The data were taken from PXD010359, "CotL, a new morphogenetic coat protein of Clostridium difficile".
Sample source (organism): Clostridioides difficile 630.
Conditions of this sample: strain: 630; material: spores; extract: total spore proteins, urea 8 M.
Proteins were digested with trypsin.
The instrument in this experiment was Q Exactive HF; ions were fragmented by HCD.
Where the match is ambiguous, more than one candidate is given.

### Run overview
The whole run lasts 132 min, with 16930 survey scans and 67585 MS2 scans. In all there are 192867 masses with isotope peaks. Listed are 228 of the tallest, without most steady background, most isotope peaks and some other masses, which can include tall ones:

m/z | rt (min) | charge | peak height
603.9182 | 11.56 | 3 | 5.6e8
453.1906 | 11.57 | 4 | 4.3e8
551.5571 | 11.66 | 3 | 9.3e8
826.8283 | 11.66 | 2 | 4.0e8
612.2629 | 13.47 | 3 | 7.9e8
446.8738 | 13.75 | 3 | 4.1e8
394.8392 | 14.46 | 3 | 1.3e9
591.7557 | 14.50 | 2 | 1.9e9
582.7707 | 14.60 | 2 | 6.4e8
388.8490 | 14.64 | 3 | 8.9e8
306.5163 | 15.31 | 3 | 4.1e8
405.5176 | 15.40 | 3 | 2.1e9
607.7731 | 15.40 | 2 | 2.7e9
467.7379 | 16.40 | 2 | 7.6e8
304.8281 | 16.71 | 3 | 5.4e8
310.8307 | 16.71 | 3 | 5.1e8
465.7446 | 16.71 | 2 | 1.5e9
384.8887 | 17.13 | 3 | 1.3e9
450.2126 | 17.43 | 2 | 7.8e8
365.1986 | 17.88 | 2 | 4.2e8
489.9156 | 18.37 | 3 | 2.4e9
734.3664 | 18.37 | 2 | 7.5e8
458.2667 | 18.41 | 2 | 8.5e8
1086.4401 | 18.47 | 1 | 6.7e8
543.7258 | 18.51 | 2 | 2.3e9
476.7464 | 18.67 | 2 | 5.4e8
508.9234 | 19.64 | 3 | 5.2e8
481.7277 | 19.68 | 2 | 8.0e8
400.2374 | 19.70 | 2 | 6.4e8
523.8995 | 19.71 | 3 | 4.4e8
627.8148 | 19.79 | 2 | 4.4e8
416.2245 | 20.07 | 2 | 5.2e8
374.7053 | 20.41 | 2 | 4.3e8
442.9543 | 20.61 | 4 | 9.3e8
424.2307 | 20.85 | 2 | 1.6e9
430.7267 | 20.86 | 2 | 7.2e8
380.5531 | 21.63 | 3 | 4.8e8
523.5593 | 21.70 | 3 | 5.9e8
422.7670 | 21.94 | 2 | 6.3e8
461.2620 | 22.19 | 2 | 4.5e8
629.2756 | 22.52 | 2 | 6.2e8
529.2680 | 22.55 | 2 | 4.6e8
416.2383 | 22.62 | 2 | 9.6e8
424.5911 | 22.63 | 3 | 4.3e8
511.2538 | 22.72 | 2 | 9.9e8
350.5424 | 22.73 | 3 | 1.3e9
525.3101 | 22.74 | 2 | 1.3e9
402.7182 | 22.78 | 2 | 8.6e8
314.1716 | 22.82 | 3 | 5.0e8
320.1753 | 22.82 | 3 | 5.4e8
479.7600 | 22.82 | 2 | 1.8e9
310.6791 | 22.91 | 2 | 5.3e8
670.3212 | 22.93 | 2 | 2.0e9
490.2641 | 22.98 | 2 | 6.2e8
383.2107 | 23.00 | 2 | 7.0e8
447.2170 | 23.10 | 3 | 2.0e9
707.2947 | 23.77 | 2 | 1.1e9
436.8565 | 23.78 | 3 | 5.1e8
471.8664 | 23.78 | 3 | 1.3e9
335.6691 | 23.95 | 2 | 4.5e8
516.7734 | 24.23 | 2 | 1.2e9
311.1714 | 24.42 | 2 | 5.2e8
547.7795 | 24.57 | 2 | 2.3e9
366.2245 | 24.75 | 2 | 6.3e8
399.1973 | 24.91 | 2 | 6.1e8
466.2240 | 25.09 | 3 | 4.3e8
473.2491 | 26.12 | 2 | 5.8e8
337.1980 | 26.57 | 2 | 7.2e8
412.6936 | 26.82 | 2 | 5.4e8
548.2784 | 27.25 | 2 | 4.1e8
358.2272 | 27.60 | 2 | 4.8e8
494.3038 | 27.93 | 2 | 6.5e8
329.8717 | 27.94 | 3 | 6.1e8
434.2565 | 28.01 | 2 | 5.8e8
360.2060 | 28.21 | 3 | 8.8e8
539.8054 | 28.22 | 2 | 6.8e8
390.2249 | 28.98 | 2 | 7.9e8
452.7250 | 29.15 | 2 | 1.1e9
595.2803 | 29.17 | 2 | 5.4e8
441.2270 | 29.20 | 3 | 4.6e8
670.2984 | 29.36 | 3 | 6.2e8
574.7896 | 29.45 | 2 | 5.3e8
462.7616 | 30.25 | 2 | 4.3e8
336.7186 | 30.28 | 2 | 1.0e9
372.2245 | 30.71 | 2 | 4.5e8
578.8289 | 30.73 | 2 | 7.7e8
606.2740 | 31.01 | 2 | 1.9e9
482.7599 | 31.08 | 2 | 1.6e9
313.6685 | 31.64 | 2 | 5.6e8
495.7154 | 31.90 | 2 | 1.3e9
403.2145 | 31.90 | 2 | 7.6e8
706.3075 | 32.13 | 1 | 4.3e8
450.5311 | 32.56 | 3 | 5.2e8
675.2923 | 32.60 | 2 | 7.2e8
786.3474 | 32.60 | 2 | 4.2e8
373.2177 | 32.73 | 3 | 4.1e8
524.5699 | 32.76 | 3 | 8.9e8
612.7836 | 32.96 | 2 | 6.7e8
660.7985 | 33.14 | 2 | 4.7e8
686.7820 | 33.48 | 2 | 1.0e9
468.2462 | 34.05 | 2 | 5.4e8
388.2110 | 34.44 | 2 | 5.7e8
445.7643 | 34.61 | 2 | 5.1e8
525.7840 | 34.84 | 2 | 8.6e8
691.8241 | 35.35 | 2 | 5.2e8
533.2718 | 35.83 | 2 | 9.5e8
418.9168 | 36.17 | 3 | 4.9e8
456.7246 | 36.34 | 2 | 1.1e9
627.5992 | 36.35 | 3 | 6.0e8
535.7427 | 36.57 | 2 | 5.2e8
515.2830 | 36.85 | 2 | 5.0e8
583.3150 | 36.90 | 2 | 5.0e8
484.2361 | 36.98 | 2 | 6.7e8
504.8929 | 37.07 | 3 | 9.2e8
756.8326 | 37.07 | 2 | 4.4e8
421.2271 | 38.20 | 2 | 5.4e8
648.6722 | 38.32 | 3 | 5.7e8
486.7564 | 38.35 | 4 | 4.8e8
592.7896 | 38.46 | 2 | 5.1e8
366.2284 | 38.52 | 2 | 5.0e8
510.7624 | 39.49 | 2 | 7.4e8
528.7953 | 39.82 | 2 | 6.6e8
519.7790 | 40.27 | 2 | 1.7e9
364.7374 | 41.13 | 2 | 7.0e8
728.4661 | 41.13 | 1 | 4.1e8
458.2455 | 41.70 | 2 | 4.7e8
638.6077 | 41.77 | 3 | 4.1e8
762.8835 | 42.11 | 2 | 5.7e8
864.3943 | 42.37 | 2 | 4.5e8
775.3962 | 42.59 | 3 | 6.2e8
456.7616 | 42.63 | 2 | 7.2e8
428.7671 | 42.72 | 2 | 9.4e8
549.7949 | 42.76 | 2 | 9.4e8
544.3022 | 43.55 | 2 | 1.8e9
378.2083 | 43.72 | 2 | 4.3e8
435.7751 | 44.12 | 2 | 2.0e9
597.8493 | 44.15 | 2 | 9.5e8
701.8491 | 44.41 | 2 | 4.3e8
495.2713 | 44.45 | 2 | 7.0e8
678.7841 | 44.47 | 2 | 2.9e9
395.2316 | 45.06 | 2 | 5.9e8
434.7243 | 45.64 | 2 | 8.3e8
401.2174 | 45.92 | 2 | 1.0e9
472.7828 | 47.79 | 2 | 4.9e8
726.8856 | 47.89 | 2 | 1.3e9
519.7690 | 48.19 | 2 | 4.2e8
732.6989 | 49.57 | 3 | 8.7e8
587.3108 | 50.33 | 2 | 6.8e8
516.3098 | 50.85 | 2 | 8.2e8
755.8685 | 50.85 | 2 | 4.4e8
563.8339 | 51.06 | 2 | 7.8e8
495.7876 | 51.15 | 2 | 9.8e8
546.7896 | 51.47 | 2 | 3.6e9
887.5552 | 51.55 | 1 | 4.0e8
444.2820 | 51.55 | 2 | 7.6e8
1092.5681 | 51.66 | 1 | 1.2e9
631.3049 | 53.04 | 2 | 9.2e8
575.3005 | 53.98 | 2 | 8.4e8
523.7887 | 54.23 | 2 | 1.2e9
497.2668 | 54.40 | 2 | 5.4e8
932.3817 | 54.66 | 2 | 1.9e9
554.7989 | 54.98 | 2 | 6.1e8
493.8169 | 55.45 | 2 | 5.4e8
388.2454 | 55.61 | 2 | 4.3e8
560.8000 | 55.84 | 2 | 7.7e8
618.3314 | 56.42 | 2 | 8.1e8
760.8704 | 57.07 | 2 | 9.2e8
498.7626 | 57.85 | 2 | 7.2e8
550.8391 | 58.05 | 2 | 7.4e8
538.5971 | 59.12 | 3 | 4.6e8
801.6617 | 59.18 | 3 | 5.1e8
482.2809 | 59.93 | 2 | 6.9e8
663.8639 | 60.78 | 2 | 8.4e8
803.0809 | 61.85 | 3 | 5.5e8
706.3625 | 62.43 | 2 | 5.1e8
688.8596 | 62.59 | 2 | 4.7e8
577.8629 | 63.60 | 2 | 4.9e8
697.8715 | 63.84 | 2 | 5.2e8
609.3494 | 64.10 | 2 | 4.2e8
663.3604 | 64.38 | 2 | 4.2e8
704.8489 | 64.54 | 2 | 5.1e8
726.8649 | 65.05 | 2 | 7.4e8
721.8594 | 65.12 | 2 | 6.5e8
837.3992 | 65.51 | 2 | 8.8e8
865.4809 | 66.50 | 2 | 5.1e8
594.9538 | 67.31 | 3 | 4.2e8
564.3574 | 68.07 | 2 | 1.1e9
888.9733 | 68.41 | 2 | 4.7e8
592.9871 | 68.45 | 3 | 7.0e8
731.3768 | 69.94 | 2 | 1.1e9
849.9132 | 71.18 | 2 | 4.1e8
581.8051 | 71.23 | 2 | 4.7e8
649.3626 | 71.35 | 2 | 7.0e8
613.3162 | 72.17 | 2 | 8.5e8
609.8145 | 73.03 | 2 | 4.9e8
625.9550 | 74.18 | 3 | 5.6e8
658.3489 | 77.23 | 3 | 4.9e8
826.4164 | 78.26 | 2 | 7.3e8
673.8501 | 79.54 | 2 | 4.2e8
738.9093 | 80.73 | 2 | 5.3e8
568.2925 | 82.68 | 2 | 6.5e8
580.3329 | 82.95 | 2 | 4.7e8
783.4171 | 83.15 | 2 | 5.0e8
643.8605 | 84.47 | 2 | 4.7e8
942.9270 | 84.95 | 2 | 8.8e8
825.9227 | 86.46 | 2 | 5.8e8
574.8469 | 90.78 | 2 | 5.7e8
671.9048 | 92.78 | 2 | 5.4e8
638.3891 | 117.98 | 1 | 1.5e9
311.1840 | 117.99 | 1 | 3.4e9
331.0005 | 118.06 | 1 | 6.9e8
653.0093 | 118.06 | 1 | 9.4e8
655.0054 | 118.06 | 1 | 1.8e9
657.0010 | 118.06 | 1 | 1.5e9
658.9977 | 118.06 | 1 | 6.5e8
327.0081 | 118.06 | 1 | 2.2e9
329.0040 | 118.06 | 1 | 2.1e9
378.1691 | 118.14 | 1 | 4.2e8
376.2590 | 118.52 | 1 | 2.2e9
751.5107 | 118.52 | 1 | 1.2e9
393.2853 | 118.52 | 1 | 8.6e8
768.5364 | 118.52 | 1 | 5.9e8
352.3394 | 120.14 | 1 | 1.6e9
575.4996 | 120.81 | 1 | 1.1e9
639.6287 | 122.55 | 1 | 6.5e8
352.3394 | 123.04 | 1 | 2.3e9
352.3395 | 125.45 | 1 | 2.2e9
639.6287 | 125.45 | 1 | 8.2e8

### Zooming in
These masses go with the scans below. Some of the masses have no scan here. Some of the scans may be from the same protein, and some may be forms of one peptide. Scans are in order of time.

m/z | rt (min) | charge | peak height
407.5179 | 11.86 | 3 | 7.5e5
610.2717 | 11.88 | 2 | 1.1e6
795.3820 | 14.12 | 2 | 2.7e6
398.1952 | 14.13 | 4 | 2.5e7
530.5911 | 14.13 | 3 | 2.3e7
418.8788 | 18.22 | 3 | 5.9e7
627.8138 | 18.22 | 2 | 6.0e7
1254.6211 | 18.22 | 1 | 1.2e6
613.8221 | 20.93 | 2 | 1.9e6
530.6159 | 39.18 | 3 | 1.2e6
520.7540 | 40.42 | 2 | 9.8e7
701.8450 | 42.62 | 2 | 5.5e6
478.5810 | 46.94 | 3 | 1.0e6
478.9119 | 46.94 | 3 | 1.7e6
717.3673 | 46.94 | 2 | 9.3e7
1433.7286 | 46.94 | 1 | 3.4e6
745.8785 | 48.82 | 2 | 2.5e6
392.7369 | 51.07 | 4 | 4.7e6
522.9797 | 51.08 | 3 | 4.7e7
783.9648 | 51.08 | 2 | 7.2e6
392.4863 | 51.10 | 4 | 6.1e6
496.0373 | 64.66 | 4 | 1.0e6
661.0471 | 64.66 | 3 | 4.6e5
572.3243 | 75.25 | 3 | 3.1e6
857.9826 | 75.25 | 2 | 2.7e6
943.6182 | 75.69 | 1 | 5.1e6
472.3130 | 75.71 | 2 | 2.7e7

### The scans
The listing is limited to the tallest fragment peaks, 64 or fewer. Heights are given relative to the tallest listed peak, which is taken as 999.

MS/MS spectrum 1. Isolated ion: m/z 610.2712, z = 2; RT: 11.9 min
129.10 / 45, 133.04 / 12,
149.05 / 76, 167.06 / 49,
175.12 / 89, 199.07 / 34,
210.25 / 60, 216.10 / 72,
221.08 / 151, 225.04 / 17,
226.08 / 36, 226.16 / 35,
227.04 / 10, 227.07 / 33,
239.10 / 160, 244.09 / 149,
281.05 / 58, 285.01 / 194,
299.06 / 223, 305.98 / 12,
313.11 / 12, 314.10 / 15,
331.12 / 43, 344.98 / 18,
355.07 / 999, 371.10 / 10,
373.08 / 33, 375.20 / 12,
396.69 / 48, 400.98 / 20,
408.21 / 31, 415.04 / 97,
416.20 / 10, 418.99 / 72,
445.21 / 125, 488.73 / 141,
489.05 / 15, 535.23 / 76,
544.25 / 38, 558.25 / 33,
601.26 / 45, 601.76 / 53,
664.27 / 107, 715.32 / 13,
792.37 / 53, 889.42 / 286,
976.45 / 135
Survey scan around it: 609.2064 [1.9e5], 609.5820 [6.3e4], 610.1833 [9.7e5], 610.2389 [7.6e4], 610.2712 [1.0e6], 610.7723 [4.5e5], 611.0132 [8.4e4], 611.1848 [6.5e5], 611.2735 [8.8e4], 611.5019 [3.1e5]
Marked peaks: y1 +R = 175.12; y3 +AE = 375.20; y4 +C[Carbamidomethyl] = 535.23; y5 +E = 664.27; y6 +K = 792.37; y6 2+ = 396.69; y7 +P = 889.42; y7 2+ = 445.21; y8 +S = 976.45; y8 2+ = 488.73; b2 +NE = 244.09; b3 +S = 331.12; y9-H2O 2+ = 544.25; b2-H2O = 226.08; b2-NH3 = 227.07; b3-H2O = 313.11; b3-NH3 = 314.10; a2 = 216.10; prec-H2O 2+ = 601.26; prec-NH3 2+ = 601.76; immonium C(cam) = 133.04
Assignment: NESPKEC[Carbamidomethyl]AER - 99%

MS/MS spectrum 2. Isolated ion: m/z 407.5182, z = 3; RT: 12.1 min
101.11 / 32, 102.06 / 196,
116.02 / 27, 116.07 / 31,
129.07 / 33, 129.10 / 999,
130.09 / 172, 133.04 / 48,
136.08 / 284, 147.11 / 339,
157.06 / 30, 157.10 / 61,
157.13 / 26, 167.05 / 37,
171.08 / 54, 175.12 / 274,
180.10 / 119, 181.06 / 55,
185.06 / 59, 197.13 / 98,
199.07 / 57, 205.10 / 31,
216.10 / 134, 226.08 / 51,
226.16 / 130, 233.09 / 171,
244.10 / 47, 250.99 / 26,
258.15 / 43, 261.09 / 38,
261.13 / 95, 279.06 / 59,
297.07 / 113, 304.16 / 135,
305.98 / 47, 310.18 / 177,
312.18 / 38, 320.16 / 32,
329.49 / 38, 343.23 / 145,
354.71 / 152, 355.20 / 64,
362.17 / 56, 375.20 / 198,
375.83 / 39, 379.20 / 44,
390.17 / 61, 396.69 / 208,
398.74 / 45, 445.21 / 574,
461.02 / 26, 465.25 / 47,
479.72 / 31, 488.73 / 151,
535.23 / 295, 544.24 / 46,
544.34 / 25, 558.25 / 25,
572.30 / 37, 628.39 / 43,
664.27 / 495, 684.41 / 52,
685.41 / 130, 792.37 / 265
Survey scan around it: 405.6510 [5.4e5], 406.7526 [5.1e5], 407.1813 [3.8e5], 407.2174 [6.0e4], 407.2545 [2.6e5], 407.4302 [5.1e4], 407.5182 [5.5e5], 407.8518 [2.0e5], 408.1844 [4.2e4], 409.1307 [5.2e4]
Marked peaks: y1 +R = 175.12; y2 +E = 304.16; y3 +A = 375.20; y4 +C[Carbamidomethyl] = 535.23; y5 +E = 664.27; y6 +K = 792.37; y6 2+ = 396.69; y7 2+ +P = 445.21; y8 2+ +S = 488.73; b2 +NE = 244.10; y8-H2O 2+ = 479.72; y9-H2O 2+ = 544.24; b2-H2O = 226.08; a2 = 216.10; immonium K = 101.11; immonium E = 102.06; immonium C(cam) = 133.04
Assignment: NESPKEC[Carbamidomethyl]AER picked at isotope +1 - 99%

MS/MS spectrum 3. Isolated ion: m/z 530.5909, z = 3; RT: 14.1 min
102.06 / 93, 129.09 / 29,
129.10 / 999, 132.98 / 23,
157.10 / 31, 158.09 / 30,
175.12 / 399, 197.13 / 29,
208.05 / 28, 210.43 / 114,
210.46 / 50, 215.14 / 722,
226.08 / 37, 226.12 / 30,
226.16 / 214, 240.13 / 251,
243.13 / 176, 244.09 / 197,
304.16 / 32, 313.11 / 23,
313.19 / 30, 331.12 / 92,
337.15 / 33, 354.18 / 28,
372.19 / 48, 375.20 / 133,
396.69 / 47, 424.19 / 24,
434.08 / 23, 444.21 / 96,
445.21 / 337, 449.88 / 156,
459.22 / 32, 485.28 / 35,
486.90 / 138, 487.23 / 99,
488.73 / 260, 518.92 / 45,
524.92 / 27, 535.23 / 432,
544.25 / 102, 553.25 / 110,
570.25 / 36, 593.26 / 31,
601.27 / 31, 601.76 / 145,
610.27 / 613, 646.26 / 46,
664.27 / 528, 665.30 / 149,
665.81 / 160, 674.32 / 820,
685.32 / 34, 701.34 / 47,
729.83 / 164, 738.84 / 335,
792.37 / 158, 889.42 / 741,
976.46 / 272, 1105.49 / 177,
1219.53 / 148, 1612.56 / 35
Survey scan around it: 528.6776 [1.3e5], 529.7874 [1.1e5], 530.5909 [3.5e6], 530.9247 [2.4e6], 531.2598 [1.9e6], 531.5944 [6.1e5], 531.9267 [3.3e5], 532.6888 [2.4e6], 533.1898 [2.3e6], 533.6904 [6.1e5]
Compared with scan 1, this peptide measures about 370.22 Da heavier. Shared peaks include scan 1's y4, y5, y6, y6 2+, y7, y7 2+, y8 and y8 2+. Moved by the same mass: that scan's b3 to 701.34 (b6 here).
Marked peaks: y1 +R = 175.12; y2 +E = 304.16; y3 +A = 375.20; y4 +C[Carbamidomethyl] = 535.23; y5 +E = 664.27; y6 +K = 792.37; y6 2+ = 396.69; y7 +P = 889.42; y7 2+ = 445.21; y8 +S = 976.46; y8 2+ = 488.73; y9 +E = 1105.49; y9 2+ = 553.25; y10 +N = 1219.53; y10 2+ = 610.27; y11 2+ +K = 674.32; y11 3+ = 449.88; y12 2+ +E = 738.84; b2 +LE = 243.13; b4 +KN = 485.28; b6 +ES = 701.34; y1-NH3 = 158.09; y5-H2O = 646.26; y9-H2O 2+ = 544.25; y10-H2O 2+ = 601.27; y10-NH3 2+ = 601.76; y11-NH3 2+ = 665.81; y12-H2O 2+ = 729.83; a2 = 215.14; prec-NH3 3+ = 524.92; internal NE-H2O = 226.08; internal PK = 226.16; internal NE = 244.09; internal NES-H2O = 313.11; internal SPK = 313.19; internal NES = 331.12; internal EKN-H2O = 354.18; internal EKN = 372.19; internal KNES = 459.22; immonium E = 102.06
Assignment: LEKNESPKEC[Carbamidomethyl]AER - 99%

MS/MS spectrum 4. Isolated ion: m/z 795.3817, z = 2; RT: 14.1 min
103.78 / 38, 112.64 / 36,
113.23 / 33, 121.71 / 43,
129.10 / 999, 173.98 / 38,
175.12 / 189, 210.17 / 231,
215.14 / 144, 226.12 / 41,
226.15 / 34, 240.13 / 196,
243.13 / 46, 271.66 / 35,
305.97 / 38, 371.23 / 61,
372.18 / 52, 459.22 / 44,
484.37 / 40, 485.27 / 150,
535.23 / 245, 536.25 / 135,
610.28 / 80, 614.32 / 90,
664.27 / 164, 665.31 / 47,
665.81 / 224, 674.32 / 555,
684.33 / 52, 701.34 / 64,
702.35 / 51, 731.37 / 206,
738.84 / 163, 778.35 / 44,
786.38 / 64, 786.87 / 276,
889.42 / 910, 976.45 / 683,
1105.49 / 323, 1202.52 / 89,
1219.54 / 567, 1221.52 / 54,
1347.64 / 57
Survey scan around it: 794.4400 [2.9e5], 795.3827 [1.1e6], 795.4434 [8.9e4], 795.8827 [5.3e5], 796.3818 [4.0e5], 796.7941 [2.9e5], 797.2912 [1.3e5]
The same neutral mass as scan 3, in a different charge state and at about the same time. Shared peaks include that scan's y5, y7, y8, y9, y10, y10 2+, y11 2+ and y12 2+.
Marked peaks: y1 +R = 175.12; y4 +C[Carbamidomethyl]AE = 535.23; y5 +E = 664.27; y7 +PK = 889.42; y8 +S = 976.45; y9 +E = 1105.49; y10 +N = 1219.54; y10 2+ = 610.28; y11 +K = 1347.64; y11 2+ = 674.32; y12 2+ +E = 738.84; b2 +LE = 243.13; b3 +K = 371.23; b4 +N = 485.27; b5 +E = 614.32; b6 +S = 701.34; y10-NH3 = 1202.52; y11-H2O 2+ = 665.31; y11-NH3 2+ = 665.81; b6-NH3 = 684.33; a2 = 215.14; prec-H2O 2+ = 786.38; prec-NH3 2+ = 786.87; internal KNES = 459.22
Assignment: LEKNESPKEC[Carbamidomethyl]AER - 99%

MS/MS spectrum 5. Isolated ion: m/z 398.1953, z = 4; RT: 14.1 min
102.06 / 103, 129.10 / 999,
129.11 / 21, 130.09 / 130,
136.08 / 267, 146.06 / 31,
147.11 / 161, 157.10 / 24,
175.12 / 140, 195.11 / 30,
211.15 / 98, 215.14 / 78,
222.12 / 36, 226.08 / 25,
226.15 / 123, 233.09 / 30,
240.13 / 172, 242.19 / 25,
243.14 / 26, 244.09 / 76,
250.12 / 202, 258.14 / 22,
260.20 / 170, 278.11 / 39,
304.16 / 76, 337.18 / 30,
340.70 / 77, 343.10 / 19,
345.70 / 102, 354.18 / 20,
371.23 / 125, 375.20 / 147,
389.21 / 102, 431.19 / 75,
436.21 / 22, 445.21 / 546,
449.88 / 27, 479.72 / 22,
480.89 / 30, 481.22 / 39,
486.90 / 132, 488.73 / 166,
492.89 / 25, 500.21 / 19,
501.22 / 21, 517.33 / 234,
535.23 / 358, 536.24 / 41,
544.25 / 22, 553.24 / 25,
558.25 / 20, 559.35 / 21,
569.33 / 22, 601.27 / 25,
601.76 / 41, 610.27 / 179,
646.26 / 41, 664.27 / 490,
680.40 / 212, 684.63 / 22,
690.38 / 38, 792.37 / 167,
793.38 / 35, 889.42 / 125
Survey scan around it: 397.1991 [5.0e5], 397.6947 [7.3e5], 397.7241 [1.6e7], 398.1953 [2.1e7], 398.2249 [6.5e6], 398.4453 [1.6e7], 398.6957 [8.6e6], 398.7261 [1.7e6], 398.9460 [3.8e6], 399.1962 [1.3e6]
Same neutral mass as scan 3, at another charge and at about the same time. Recurring here: that scan's y5, y6, y7, y7 2+, y8 2+, y9 2+, y10 2+ and y11 3+.
Marked peaks: y1 +R = 175.12; y2 +E = 304.16; y3 +A = 375.20; y4 +C[Carbamidomethyl] = 535.23; y5 +E = 664.27; y6 +K = 792.37; y7 +P = 889.42; y7 2+ = 445.21; y8 2+ +S = 488.73; y9 2+ +E = 553.24; y10 2+ +N = 610.27; y11 3+ +K = 449.88; y12 3+ +E = 492.89; b2 +LE = 243.14; b3 +K = 371.23; y5-H2O = 646.26; y7-H2O 2+ = 436.21; y8-H2O 2+ = 479.72; y9-H2O 2+ = 544.25; y10-H2O 2+ = 601.27; y10-NH3 2+ = 601.76; a2 = 215.14; internal NE-H2O = 226.08; internal PK = 226.15; internal EK-H2O = 240.13; internal NE = 244.09; internal EK = 258.14; immonium E = 102.06; immonium R = 129.11
Assignment: LEKNESPKEC[Carbamidomethyl]AER - 99%

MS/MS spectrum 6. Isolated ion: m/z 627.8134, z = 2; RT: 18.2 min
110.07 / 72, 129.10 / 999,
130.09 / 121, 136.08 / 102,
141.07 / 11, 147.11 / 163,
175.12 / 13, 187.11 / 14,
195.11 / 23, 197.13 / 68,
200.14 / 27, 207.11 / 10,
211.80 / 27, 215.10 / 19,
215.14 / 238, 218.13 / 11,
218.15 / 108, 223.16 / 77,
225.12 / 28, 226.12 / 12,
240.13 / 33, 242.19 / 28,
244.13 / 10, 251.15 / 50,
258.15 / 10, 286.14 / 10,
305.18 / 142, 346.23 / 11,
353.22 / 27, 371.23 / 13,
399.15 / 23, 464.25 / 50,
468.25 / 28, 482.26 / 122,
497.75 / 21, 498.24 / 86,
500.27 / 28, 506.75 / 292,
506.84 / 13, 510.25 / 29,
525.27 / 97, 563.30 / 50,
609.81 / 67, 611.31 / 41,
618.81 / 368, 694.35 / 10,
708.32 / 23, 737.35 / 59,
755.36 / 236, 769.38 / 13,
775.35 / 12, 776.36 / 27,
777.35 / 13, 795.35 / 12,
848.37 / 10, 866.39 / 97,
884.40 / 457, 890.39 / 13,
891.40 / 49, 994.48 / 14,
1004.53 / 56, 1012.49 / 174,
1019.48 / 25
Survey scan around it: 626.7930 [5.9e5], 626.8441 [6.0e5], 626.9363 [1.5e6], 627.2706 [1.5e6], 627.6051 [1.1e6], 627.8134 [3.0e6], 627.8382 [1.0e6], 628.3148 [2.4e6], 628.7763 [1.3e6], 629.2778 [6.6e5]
Marked peaks: y1 +K = 147.11; y2 +A = 218.15; y3 +S = 305.18; y4 +Y = 468.25; y5 +G = 525.27; y7 +ET = 755.36; y8 +E = 884.40; y9 +K = 1012.49; y9 2+ = 506.75; y10 2+ +L = 563.30; b3 +ELK = 371.23; b4 +E = 500.27; y1-H2O = 129.10; y1-NH3 = 130.09; y2-H2O = 200.14; y7-H2O = 737.35; y8-H2O = 866.39; y9-H2O = 994.48; y9-H2O 2+ = 497.75; y9-NH3 2+ = 498.24; b2-H2O = 225.12; b3-H2O = 353.22; b4-H2O = 482.26; b5-H2O = 611.31; b7-H2O = 769.38; b9-H2O = 1019.48; a2 = 215.14; prec-H2O 2+ = 618.81; internal KE-H2O = 240.13; internal LK = 242.19; internal KE = 258.15; immonium Y = 136.08
Assignment: ELKEETGYSAK - 99%

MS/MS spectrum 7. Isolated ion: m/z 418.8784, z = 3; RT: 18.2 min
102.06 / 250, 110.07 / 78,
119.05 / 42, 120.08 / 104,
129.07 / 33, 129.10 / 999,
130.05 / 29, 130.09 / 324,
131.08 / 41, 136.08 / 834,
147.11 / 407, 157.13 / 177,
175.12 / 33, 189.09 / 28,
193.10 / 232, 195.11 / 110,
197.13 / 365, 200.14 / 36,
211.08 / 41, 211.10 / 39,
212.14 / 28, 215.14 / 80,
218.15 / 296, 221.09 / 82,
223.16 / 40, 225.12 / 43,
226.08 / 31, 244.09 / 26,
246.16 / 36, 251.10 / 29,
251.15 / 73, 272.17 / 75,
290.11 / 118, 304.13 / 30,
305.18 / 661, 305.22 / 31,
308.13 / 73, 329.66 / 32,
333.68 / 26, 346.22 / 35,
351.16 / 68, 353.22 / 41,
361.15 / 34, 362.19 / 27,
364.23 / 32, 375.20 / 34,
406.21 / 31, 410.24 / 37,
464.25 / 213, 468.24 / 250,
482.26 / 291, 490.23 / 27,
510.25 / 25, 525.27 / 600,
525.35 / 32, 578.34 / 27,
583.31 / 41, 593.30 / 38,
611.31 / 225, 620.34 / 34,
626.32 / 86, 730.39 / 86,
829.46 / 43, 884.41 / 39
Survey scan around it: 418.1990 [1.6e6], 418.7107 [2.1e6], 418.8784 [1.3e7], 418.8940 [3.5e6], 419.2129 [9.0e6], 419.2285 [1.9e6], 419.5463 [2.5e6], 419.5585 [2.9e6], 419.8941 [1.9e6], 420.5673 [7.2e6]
The same neutral mass as scan 6, in a different charge state and at about the same time. Shared peaks include scan 6's y1, y2, y3, y4, y5 and y8.
Marked peaks: y1 +K = 147.11; y2 +A = 218.15; y3 +S = 305.18; y4 +Y = 468.24; y5 +G = 525.27; y6 +T = 626.32; y8 +EE = 884.41; y1-H2O = 129.10; y1-NH3 = 130.09; y2-H2O = 200.14; b2-H2O = 225.12; b3-H2O = 353.22; b4-H2O = 482.26; b5-H2O = 611.31; a1 = 102.06; a2 = 215.14; internal GY-CO = 193.10; internal GY = 221.09; internal YS = 251.10; internal GYS-H2O = 290.11; internal GYS = 308.13; immonium Y = 136.08
Assignment: ELKEETGYSAK - 99%

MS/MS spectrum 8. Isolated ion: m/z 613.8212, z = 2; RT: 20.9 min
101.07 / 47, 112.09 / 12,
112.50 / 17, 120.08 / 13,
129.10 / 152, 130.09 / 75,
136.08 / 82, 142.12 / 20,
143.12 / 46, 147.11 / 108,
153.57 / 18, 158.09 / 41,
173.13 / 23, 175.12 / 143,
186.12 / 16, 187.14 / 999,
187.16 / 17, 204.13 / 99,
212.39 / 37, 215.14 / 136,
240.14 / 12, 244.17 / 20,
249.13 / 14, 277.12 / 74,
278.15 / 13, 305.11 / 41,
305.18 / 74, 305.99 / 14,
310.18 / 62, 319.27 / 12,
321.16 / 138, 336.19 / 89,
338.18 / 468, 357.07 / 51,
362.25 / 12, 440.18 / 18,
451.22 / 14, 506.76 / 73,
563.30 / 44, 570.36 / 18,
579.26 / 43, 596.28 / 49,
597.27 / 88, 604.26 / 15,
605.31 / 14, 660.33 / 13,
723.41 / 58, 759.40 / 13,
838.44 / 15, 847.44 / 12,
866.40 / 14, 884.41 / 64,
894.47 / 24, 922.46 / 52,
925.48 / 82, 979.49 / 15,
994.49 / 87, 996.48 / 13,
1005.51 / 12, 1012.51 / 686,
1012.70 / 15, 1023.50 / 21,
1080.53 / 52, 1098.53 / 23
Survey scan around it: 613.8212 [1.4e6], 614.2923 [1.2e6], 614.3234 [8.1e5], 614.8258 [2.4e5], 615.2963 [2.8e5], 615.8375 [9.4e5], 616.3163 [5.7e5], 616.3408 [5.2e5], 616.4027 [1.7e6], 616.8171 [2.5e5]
Marked peaks: y1 +K = 147.11; y2 +G = 204.13; y3 +T = 305.18; y6 +RVY = 723.41; y7 +D = 838.44; y8 +S = 925.48; y9 +S = 1012.51; y9 2+ = 506.76; y10 2+ +I = 563.30; b2 +TI = 215.14; b6 = 660.33; b7 +V = 759.40; b8 +Y = 922.46; b9 +T = 1023.50; b10 +G = 1080.53; y1-H2O = 129.10; y1-NH3 = 130.09; y2-H2O = 186.12; y4-NH3 = 451.22; y9-H2O = 994.49; b9-H2O = 1005.51; a2 = 187.14; a8 = 894.47; prec-NH3 2+ = 605.31; immonium R-NH3 = 112.09; immonium Y = 136.08
Assignment: TISSDRVYTGK - 99%

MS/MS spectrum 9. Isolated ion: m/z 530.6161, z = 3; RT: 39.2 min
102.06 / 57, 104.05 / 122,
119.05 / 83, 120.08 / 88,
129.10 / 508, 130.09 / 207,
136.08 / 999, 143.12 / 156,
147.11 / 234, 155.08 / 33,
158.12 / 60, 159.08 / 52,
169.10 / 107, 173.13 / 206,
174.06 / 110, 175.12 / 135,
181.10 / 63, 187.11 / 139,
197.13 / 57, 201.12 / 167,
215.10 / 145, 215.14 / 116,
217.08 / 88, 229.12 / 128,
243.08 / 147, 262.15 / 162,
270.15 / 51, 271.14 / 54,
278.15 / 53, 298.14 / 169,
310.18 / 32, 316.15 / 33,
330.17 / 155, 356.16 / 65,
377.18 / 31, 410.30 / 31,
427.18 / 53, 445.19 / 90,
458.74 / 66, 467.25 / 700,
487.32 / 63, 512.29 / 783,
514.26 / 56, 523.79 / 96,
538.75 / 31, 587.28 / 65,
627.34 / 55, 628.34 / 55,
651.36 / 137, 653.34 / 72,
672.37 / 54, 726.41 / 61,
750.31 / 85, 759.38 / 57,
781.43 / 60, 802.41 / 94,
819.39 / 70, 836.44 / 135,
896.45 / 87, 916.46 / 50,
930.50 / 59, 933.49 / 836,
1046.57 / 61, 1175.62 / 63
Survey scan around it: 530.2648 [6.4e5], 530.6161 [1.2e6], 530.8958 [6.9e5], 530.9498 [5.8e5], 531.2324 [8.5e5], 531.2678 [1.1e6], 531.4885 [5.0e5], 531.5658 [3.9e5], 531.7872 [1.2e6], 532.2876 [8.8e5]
Marked peaks: y1 +R = 175.12; y5 = 651.36; y7 +GQ = 836.44; y8 +P = 933.49; y8 2+ = 467.25; y9 +I = 1046.57; y9 2+ = 523.79; y10 +E = 1175.62; b2 +VD = 215.10; b3 +T = 316.15; y8-NH3 = 916.46; y8-NH3 2+ = 458.74; b3-H2O = 298.14; a2 = 187.11; internal PG = 155.08; internal TV-CO = 173.13; internal TV = 201.12; internal DT = 217.08; internal VE = 229.12; internal TVE = 330.17; internal DTVE = 445.19; immonium E = 102.06; immonium Y = 136.08
Assignment: VDTVEIPGQGYQKR - 99%

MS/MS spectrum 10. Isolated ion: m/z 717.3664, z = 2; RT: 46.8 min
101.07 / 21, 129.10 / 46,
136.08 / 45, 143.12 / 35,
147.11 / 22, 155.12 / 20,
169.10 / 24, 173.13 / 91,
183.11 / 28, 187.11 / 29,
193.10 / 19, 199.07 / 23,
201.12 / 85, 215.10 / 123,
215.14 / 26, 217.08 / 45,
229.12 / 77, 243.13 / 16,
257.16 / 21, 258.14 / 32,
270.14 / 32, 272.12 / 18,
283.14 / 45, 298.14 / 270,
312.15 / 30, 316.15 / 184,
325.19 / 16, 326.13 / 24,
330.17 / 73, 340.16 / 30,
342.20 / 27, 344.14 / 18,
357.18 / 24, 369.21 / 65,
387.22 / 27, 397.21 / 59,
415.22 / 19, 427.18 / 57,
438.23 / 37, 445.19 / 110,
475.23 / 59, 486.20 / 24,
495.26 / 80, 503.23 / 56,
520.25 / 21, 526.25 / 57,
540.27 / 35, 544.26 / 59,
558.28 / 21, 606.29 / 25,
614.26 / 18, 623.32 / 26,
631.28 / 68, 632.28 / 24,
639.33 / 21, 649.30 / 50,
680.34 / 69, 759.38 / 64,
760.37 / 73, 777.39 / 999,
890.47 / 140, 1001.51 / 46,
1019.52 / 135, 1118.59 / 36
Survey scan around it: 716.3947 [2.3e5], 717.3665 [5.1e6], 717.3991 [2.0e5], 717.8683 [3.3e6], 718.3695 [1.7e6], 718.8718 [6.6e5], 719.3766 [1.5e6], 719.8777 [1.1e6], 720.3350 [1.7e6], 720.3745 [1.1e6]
Relative to scan 9, the neutral mass is about 156.11 Da lighter. The peaks in common include that scan's b2 and b3. Shifted by that mass: that scan's y5 to 495.26 (y4 here), y7 to 680.34 (y6 here), y8 to 777.39 (y7 here), y9 to 890.47 (y8 here), y10 to 1019.52 (y9 here).
Marked peaks: y1 +K = 147.11; y3 +YQ = 438.23; y4 +G = 495.26; y5 +Q = 623.32; y6 +G = 680.34; y7 +P = 777.39; y8 +I = 890.47; y9 +E = 1019.52; y10 +V = 1118.59; b2 +VD = 215.10; b3 +T = 316.15; b4 +V = 415.22; b5 +E = 544.26; y1-H2O = 129.10; y2-H2O = 257.16; y2-NH3 = 258.14; y5-NH3 = 606.29; y7-NH3 = 760.37; y9-H2O = 1001.51; b3-H2O = 298.14; b4-H2O = 397.21; b5-H2O = 526.25; b6-H2O = 639.33; a2 = 187.11; a4 = 387.22; internal TV-CO = 173.13; internal TV-H2O = 183.11; internal DT-H2O = 199.07; internal TV = 201.12; internal EI-CO = 215.14; internal DT = 217.08; internal VE = 229.12; internal EI = 243.13; internal PGQ = 283.14; internal TVE = 330.17; internal PGQG = 340.16; internal VEI = 342.20; internal DTVE = 445.19; internal PGQGY = 503.23; internal PGQGYQ = 631.28; immonium Q = 101.07; immonium Y = 136.08
Assignment: VDTVEIPGQGYQK - 99%

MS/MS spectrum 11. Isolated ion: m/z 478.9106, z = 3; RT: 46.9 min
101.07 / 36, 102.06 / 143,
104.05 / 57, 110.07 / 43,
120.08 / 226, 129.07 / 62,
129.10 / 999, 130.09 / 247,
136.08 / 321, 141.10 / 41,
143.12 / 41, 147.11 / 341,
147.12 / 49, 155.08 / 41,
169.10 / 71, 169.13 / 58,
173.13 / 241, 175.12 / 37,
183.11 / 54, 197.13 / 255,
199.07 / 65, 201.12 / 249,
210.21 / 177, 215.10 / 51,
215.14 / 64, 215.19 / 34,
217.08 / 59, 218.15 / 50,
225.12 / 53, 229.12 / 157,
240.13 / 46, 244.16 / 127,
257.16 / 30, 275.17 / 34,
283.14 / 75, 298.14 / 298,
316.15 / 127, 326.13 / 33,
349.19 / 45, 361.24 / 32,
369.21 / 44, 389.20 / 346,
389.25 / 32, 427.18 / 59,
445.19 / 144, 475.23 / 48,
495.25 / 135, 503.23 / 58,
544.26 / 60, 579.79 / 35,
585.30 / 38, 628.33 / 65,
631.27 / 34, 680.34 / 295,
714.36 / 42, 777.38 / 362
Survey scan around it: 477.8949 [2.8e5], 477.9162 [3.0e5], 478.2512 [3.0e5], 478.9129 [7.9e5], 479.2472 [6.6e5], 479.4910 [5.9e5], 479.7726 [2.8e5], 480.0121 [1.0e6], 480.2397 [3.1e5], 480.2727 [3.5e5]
Marked peaks: y1 +K = 147.11; y2 +Q = 275.17; y4 +GY = 495.25; y6 +GQ = 680.34; y7 +P = 777.38; y7 2+ = 389.20; b2 +VD = 215.10; b3 +T = 316.15; b5 +VE = 544.26; y1-H2O = 129.10; y1-NH3 = 130.09; y2-H2O = 257.16; b3-H2O = 298.14; internal PGQ = 283.14; internal DTVE = 445.19; internal PGQGY = 503.23; immonium Q = 101.07; immonium E = 102.06; immonium Y = 136.08
Assignment: VDTVEIPGQGYQK picked at isotope +1 - 90%

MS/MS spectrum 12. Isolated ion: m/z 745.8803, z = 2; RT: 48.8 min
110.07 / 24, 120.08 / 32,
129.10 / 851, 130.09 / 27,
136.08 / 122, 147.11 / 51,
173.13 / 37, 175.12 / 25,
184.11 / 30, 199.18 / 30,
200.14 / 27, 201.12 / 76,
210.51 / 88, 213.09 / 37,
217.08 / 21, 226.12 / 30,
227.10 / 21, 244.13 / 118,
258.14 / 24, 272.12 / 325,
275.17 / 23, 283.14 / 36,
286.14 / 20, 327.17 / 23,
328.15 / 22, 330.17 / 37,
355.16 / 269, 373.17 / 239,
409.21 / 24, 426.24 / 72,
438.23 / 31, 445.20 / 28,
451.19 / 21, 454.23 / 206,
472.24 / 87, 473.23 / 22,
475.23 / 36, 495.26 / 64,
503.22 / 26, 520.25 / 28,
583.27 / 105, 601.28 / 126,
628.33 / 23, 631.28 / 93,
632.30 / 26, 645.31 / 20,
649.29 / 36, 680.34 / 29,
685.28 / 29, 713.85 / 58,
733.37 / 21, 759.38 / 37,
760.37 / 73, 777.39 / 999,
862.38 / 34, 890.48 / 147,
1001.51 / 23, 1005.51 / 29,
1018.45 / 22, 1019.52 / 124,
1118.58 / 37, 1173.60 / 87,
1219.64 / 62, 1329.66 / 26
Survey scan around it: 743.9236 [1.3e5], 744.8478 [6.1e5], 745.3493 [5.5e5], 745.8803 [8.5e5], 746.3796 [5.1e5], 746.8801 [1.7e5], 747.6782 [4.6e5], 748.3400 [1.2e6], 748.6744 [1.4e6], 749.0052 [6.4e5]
Against scan 10, this peptide measures about 57.03 Da heavier. The peaks in common include that scan's y1, y3, y4, y6, y7, y8, y9 and y10. Shifted by that mass: that scan's b2 to 272.12, b3 to 373.17, b4 to 472.24, b5 to 601.28.
Marked peaks: y1 +K = 147.11; y2 +Q = 275.17; y3 +Y = 438.23; y4 +G = 495.26; y6 +GQ = 680.34; y7 +P = 777.39; y8 +I = 890.48; y9 +E = 1019.52; y10 +V = 1118.58; y11 +T = 1219.64; b2 +[Carbamidomethyl]-VD = 272.12; b3 +T = 373.17; b4 +V = 472.24; b5 +E = 601.28; y1-NH3 = 130.09; y2-NH3 = 258.14; y7-NH3 = 760.37; y9-H2O = 1001.51; b3-H2O = 355.16; b4-H2O = 454.23; b5-H2O = 583.27; a1 = 129.10; a2 = 244.13; internal TV-CO = 173.13; internal TV = 201.12; internal DT = 217.08; internal PGQ = 283.14; internal TVE = 330.17; internal DTVE = 445.20; internal PGQGY = 503.22; internal PGQGYQ = 631.28; immonium Y = 136.08
Assignment: [Carbamidomethyl]-VDTVEIPGQGYQK - 70%

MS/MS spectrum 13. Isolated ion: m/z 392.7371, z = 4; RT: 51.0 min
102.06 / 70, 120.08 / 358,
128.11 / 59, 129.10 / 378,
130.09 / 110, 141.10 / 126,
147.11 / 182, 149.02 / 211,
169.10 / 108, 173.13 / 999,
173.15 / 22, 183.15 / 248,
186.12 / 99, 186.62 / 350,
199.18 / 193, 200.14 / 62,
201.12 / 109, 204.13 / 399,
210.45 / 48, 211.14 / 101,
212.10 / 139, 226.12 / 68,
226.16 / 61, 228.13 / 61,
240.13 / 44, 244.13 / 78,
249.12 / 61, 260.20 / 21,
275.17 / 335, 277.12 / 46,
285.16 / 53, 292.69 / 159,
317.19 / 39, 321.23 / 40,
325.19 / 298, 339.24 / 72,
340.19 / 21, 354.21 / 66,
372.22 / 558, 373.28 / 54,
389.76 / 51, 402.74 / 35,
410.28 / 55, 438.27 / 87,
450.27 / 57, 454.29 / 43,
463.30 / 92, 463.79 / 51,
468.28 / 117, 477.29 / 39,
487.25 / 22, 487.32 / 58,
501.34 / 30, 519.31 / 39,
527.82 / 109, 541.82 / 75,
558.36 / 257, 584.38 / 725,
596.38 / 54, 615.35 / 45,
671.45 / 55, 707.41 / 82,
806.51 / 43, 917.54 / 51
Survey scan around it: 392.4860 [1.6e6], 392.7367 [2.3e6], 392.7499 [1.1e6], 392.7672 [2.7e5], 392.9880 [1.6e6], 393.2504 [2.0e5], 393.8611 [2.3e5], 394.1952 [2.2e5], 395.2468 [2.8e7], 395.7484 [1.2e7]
Marked peaks: y1 +K = 147.11; y2 +G = 204.13; y3 +A = 275.17; y4 +P = 372.22; y4 2+ = 186.62; b2 +KP = 226.16; b3 +I = 339.24; b4 +E = 468.28; b5 +K = 596.38; b7 +PI = 806.51; b8 2+ +F = 477.29; b9 2+ +E = 541.82; y1-H2O = 129.10; y1-NH3 = 130.09; y2-H2O = 186.12; b3-H2O = 321.23; b4-H2O = 450.27; internal PAG = 226.12; internal PIE = 340.19; immonium E = 102.06; immonium F = 120.08
Assignment: KPIEKPIFEIPAGK picked at isotope +1 - 99%

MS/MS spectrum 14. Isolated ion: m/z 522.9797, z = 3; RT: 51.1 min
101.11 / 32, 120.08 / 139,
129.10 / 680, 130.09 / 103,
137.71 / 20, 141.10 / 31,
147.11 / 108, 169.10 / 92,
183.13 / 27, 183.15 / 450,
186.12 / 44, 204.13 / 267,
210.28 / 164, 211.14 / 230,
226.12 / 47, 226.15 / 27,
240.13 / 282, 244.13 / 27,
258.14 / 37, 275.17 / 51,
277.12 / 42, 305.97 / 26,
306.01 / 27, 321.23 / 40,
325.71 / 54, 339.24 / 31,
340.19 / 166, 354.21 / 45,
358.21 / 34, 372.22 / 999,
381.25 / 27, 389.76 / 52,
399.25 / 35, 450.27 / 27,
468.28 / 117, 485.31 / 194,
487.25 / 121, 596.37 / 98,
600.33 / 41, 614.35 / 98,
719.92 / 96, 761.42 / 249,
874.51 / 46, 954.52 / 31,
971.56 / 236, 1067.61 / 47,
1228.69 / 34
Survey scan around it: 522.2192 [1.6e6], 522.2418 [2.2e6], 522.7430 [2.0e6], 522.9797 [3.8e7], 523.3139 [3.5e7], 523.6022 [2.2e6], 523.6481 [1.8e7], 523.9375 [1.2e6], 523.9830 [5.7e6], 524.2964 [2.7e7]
Marked peaks: y1 +K = 147.11; y2 +G = 204.13; y3 +A = 275.17; y4 +P = 372.22; y5 +I = 485.31; y6 +E = 614.35; y7 +F = 761.42; y8 +I = 874.51; y9 +P = 971.56; y11 +EK = 1228.69; y13 2+ +PI = 719.92; b2 +KP = 226.15; b3 +I = 339.24; b4 +E = 468.28; b5 +K = 596.37; y1-H2O = 129.10; y1-NH3 = 130.09; y2-H2O = 186.12; y3-NH3 = 258.14; y4-H2O = 354.21; y9-NH3 = 954.52; b3-H2O = 321.23; b4-H2O = 450.27; a1 = 101.11; internal PA-CO = 141.10; internal PA = 169.10; internal PI-CO = 183.15; internal PI = 211.14; internal PAG = 226.12; internal FE = 277.12; internal PIE = 340.19; internal PIF = 358.21; internal PIFE = 487.25; internal PIFEI = 600.33; immonium F = 120.08
Assignment: KPIEKPIFEIPAGK - 99%

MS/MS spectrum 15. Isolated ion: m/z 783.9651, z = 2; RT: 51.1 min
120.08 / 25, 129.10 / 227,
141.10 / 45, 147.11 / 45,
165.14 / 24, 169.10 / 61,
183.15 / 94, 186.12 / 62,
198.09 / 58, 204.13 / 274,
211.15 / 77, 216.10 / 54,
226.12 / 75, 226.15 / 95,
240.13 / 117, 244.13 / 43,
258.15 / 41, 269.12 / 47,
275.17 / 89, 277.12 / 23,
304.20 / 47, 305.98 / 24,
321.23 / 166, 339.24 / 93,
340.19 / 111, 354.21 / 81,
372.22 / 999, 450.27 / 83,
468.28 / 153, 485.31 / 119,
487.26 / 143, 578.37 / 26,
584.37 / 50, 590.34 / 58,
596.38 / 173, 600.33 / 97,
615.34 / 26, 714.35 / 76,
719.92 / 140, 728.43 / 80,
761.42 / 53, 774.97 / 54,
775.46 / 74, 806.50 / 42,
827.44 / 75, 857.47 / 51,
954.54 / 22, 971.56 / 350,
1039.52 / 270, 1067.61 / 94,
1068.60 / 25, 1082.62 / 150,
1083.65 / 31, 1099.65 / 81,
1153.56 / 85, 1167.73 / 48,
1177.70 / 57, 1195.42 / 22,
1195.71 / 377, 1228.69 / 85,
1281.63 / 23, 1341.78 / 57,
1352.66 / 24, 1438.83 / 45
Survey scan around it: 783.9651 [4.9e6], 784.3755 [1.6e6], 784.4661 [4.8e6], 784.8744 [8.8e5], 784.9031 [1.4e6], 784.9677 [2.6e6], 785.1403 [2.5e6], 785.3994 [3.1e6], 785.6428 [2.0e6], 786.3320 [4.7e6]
Same neutral mass as scan 14, at another charge and at about the same time. The peaks in common include scan 14's y2, y3, y4, y5, y7, y9, y11 and y13 2+.
Marked peaks: y1 +K = 147.11; y2 +G = 204.13; y3 +A = 275.17; y4 +P = 372.22; y5 +I = 485.31; y7 +FE = 761.42; y9 +PI = 971.56; y10 +K = 1099.65; y11 +E = 1228.69; y12 +I = 1341.78; y13 +P = 1438.83; y13 2+ = 719.92; b2 +KP = 226.15; b3 +I = 339.24; b4 +E = 468.28; b5 +K = 596.38; b9 = 1082.62; b10 +I = 1195.71; y1-H2O = 129.10; y2-H2O = 186.12; y3-NH3 = 258.15; y4-H2O = 354.21; y8-NH3 = 857.47; b3-H2O = 321.23; b4-H2O = 450.27; b5-H2O = 578.37; b10-H2O = 1177.70; prec-H2O 2+ = 774.97; prec-NH3 2+ = 775.46; internal PA-CO = 141.10; internal PA = 169.10; internal PI-CO = 183.15; internal PI = 211.15; internal PAG = 226.12; internal FE = 277.12; internal PIE = 340.19; internal PIFE = 487.26; immonium F = 120.08
Assignment: KPIEKPIFEIPAGK - 99%

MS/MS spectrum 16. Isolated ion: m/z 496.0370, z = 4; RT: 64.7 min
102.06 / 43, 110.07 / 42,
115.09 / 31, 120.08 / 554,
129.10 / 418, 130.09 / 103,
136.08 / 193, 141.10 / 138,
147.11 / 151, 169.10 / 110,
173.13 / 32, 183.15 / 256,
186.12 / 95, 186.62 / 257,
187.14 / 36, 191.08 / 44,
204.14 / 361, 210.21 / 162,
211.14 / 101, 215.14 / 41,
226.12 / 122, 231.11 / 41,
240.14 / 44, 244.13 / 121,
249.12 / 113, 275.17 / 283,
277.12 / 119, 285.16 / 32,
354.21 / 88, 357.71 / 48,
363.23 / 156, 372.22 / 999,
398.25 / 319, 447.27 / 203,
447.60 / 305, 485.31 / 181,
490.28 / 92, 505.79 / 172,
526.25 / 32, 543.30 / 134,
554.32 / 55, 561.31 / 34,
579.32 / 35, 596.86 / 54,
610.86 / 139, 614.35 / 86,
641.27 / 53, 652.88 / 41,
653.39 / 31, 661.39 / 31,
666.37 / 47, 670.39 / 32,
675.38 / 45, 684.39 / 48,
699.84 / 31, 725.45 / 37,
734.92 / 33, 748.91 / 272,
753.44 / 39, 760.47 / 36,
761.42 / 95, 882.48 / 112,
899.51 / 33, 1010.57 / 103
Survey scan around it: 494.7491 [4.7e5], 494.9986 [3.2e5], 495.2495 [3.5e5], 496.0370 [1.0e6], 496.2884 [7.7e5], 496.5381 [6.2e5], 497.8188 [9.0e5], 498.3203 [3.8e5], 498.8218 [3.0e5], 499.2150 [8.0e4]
Against scan 14, the neutral mass is about 414.20 Da heavier. Shared peaks include scan 14's y1, y2, y3, y4, y5, y6 and y7. Moved by the same mass: scan 14's b3 to 753.44 (b6 here), b4 to 882.48 (b7 here), b5 to 1010.57 (b8 here).
Marked peaks: y1 +K = 147.11; y2 +G = 204.14; y3 +A = 275.17; y4 +P = 372.22; y4 2+ = 186.62; y5 +I = 485.31; y6 +E = 614.35; y7 +F = 761.42; b4 = 543.30; b6 +PI = 753.44; b7 +E = 882.48; b8 +K = 1010.57; b8 2+ = 505.79; b9 2+ +P = 554.32; b10 2+ +I = 610.86; b11 2+ +F = 684.39; b12 2+ +E = 748.91; y1-H2O = 129.10; y1-NH3 = 130.09; y2-H2O = 186.12; y4-H2O = 354.21; b11-H2O 2+ = 675.38; a2 = 231.11; a6 = 725.45; internal PA-CO = 141.10; internal PA = 169.10; internal PI-CO = 183.15; internal PI = 211.14; internal PAG = 226.12; internal FE-CO = 249.12; internal FE = 277.12; immonium E = 102.06; immonium F = 120.08
Assignment: [Gln->pyro-Glu]-QFRKPIEKPIFEIPAGK - 99%

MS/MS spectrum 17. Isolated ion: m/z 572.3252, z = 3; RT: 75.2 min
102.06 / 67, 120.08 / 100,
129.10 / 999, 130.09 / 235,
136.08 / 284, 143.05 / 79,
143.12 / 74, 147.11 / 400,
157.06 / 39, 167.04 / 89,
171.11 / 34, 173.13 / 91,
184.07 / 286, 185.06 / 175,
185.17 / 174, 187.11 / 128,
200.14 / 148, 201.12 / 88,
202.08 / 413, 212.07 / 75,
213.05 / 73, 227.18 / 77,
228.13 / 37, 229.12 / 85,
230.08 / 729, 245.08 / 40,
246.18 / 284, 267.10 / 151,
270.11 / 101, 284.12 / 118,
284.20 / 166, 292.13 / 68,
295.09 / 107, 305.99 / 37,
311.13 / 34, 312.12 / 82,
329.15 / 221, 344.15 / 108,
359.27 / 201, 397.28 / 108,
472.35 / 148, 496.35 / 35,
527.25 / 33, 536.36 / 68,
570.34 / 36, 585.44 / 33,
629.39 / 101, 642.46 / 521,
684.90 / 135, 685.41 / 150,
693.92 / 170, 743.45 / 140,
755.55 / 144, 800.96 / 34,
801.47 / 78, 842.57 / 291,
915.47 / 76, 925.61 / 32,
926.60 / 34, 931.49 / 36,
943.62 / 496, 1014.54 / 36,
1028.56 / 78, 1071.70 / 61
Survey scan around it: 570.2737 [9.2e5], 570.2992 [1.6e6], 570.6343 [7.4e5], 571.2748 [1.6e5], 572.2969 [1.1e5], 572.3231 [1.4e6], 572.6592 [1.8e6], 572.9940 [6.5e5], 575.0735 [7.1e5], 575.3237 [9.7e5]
Marked peaks: y1 +K = 147.11; y2 +V = 246.18; y3 +L = 359.27; y4 +L = 472.35; y5 +L = 585.44; y6 +G = 642.46; y7 +I = 755.55; y8 +S = 842.57; y9 +T = 943.62; y10 2+ +K = 536.36; y12 2+ +DA = 629.39; y13 2+ +E = 693.92; y14 2+ +V = 743.45; y15 2+ +D = 800.96; b2 +ND = 230.08; b3 +V = 329.15; y1-H2O = 129.10; y1-NH3 = 130.09; y9-H2O = 925.61; y9-NH3 = 926.60; y13-H2O 2+ = 684.90; b2-H2O = 212.07; b2-NH3 = 213.05; b3-H2O = 311.13; b3-NH3 = 312.12; a2 = 202.08; internal IG-CO = 143.12; internal IG = 171.11; internal SI-CO = 173.13; internal AK = 200.14; internal SI = 201.12; internal LL = 227.18; internal VE = 229.12; internal ED = 245.08; internal IGL = 284.20; internal DVE = 344.15; internal IGLL = 397.28; immonium E = 102.06
Assignment: NDVEDAKTSIGLLLVK - 99%

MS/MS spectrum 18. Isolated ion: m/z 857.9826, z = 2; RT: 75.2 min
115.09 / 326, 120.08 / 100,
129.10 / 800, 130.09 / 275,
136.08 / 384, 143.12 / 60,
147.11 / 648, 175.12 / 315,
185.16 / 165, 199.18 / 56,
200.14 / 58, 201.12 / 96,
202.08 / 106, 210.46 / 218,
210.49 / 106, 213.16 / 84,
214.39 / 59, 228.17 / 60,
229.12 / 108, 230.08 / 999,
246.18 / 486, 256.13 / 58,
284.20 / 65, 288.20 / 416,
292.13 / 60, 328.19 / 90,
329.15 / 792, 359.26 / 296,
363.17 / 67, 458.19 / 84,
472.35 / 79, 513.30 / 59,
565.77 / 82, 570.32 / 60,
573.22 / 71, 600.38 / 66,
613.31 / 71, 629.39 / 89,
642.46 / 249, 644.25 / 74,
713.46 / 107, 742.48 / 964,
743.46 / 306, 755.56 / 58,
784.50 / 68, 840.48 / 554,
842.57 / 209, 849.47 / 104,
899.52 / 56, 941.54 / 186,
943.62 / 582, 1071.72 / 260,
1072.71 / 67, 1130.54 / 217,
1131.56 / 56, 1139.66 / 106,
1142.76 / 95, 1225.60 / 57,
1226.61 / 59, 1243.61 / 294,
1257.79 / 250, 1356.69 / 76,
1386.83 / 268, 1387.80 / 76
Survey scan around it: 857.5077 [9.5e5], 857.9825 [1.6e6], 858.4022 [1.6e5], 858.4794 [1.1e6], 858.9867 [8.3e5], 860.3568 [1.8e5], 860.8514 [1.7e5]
Same neutral mass as scan 17, in a different charge state and at about the same time. Recurring here: that scan's y2, y3, y4, y6, y8, y9, y12 2+ and y14 2+.
Marked peaks: y1 +K = 147.11; y2 +V = 246.18; y3 +L = 359.26; y4 +L = 472.35; y6 +GL = 642.46; y8 +SI = 842.57; y9 +T = 943.62; y10 +K = 1071.72; y11 +A = 1142.76; y12 +D = 1257.79; y12 2+ = 629.39; y13 +E = 1386.83; y14 2+ +V = 743.46; b2 +ND = 230.08; b3 +V = 329.15; b4 +E = 458.19; b5 +D = 573.22; b6 +A = 644.25; b11 = 1130.54; b11 2+ = 565.77; b12 +L = 1243.61; b13 +L = 1356.69; y1-H2O = 129.10; y1-NH3 = 130.09; y2-H2O = 228.17; b12-H2O = 1225.60; b12-NH3 = 1226.61; b12-H2O 2+ = 613.31; a2 = 202.08; prec-NH3 2+ = 849.47; internal LV-CO = 185.16; internal AK = 200.14; internal SI = 201.12; internal LV = 213.16; internal VE = 229.12; internal IGL = 284.20
Assignment: NDVEDAKTSIGLLLVK - 99%

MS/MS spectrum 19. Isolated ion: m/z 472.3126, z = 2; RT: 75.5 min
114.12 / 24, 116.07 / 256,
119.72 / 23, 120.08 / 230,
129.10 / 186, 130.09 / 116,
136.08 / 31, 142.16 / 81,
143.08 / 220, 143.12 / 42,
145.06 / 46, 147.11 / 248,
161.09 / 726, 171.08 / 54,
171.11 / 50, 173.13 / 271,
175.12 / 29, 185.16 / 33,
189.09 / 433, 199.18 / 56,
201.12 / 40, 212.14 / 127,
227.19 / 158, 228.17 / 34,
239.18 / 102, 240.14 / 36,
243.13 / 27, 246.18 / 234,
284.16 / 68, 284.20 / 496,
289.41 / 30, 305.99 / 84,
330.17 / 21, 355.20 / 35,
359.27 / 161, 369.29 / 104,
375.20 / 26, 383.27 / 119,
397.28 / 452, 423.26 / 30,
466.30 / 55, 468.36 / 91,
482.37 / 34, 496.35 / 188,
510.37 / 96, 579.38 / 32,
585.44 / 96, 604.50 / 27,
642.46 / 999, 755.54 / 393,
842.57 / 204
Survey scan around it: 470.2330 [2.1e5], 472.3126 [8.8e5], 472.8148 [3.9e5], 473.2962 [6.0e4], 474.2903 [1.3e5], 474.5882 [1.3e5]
Against scan 18, the neutral mass is about 771.34 Da lighter. Recurring here: that scan's y1, y2, y3, y6 and y8.
Marked peaks: y1 +K = 147.11; y2 +V = 246.18; y3 +L = 359.27; y5 +LL = 585.44; y6 +G = 642.46; y7 +I = 755.54; y8 +S = 842.57; b2 +TS = 189.09; y1-H2O = 129.10; y1-NH3 = 130.09; y2-H2O = 228.17; b2-H2O = 171.08; b3-H2O = 284.16; a2 = 161.09; internal IG-CO = 143.12; internal IG = 171.11; internal SI-CO = 173.13; internal SI = 201.12; internal IGL = 284.20; internal IGLL = 397.28
Assignment: TSIGLLLVK - 99%

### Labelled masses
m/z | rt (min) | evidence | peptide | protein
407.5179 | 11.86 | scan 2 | NESPKEC[Carbamidomethyl]AER picked at isotope +1 | nudF
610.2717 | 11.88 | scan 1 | NESPKEC[Carbamidomethyl]AER | nudF
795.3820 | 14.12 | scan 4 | LEKNESPKEC[Carbamidomethyl]AER | nudF
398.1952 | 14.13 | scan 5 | LEKNESPKEC[Carbamidomethyl]AER | nudF
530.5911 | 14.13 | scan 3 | LEKNESPKEC[Carbamidomethyl]AER | nudF
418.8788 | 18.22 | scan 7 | ELKEETGYSAK | nudF
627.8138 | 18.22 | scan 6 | ELKEETGYSAK | nudF
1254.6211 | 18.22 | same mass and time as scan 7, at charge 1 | ELKEETGYSAK | nudF
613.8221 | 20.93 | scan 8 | TISSDRVYTGK | nudF
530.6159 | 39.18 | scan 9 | VDTVEIPGQGYQKR | nudF
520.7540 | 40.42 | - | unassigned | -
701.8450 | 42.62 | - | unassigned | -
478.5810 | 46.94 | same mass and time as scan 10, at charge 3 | VDTVEIPGQGYQK | nudF
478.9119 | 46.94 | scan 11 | VDTVEIPGQGYQK picked at isotope +1 | nudF
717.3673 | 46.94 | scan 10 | VDTVEIPGQGYQK | nudF
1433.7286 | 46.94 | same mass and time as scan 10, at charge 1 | VDTVEIPGQGYQK | nudF
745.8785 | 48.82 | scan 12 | [Carbamidomethyl]-VDTVEIPGQGYQK (uncertain) | nudF, if the peptide is right
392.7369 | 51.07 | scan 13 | KPIEKPIFEIPAGK picked at isotope +1 | nudF
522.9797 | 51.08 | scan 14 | KPIEKPIFEIPAGK | nudF
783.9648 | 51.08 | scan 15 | KPIEKPIFEIPAGK | nudF
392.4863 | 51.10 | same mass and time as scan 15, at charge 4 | KPIEKPIFEIPAGK | nudF
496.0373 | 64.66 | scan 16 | [Gln->pyro-Glu]-QFRKPIEKPIFEIPAGK | nudF
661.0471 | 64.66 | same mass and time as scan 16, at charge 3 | [Gln->pyro-Glu]-QFRKPIEKPIFEIPAGK | nudF
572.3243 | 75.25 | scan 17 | NDVEDAKTSIGLLLVK | nudF
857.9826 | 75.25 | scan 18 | NDVEDAKTSIGLLLVK | nudF
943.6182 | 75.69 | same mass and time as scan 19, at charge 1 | TSIGLLLVK | nudF
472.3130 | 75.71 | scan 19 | TSIGLLLVK | nudF

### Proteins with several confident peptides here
- Scans 1, 2, 3, 4, 5, 6, 7, 8, 9, 10, 11, 13, 14, 15, 16, 17, 18 and 19: 10 peptides of Hydrolase, NUDIX family (nudF, Q18B82). These scans cover residues 7-17, 23-36, 61-101 and 158-173 of its 178 residues. Scan 12 may belong here too.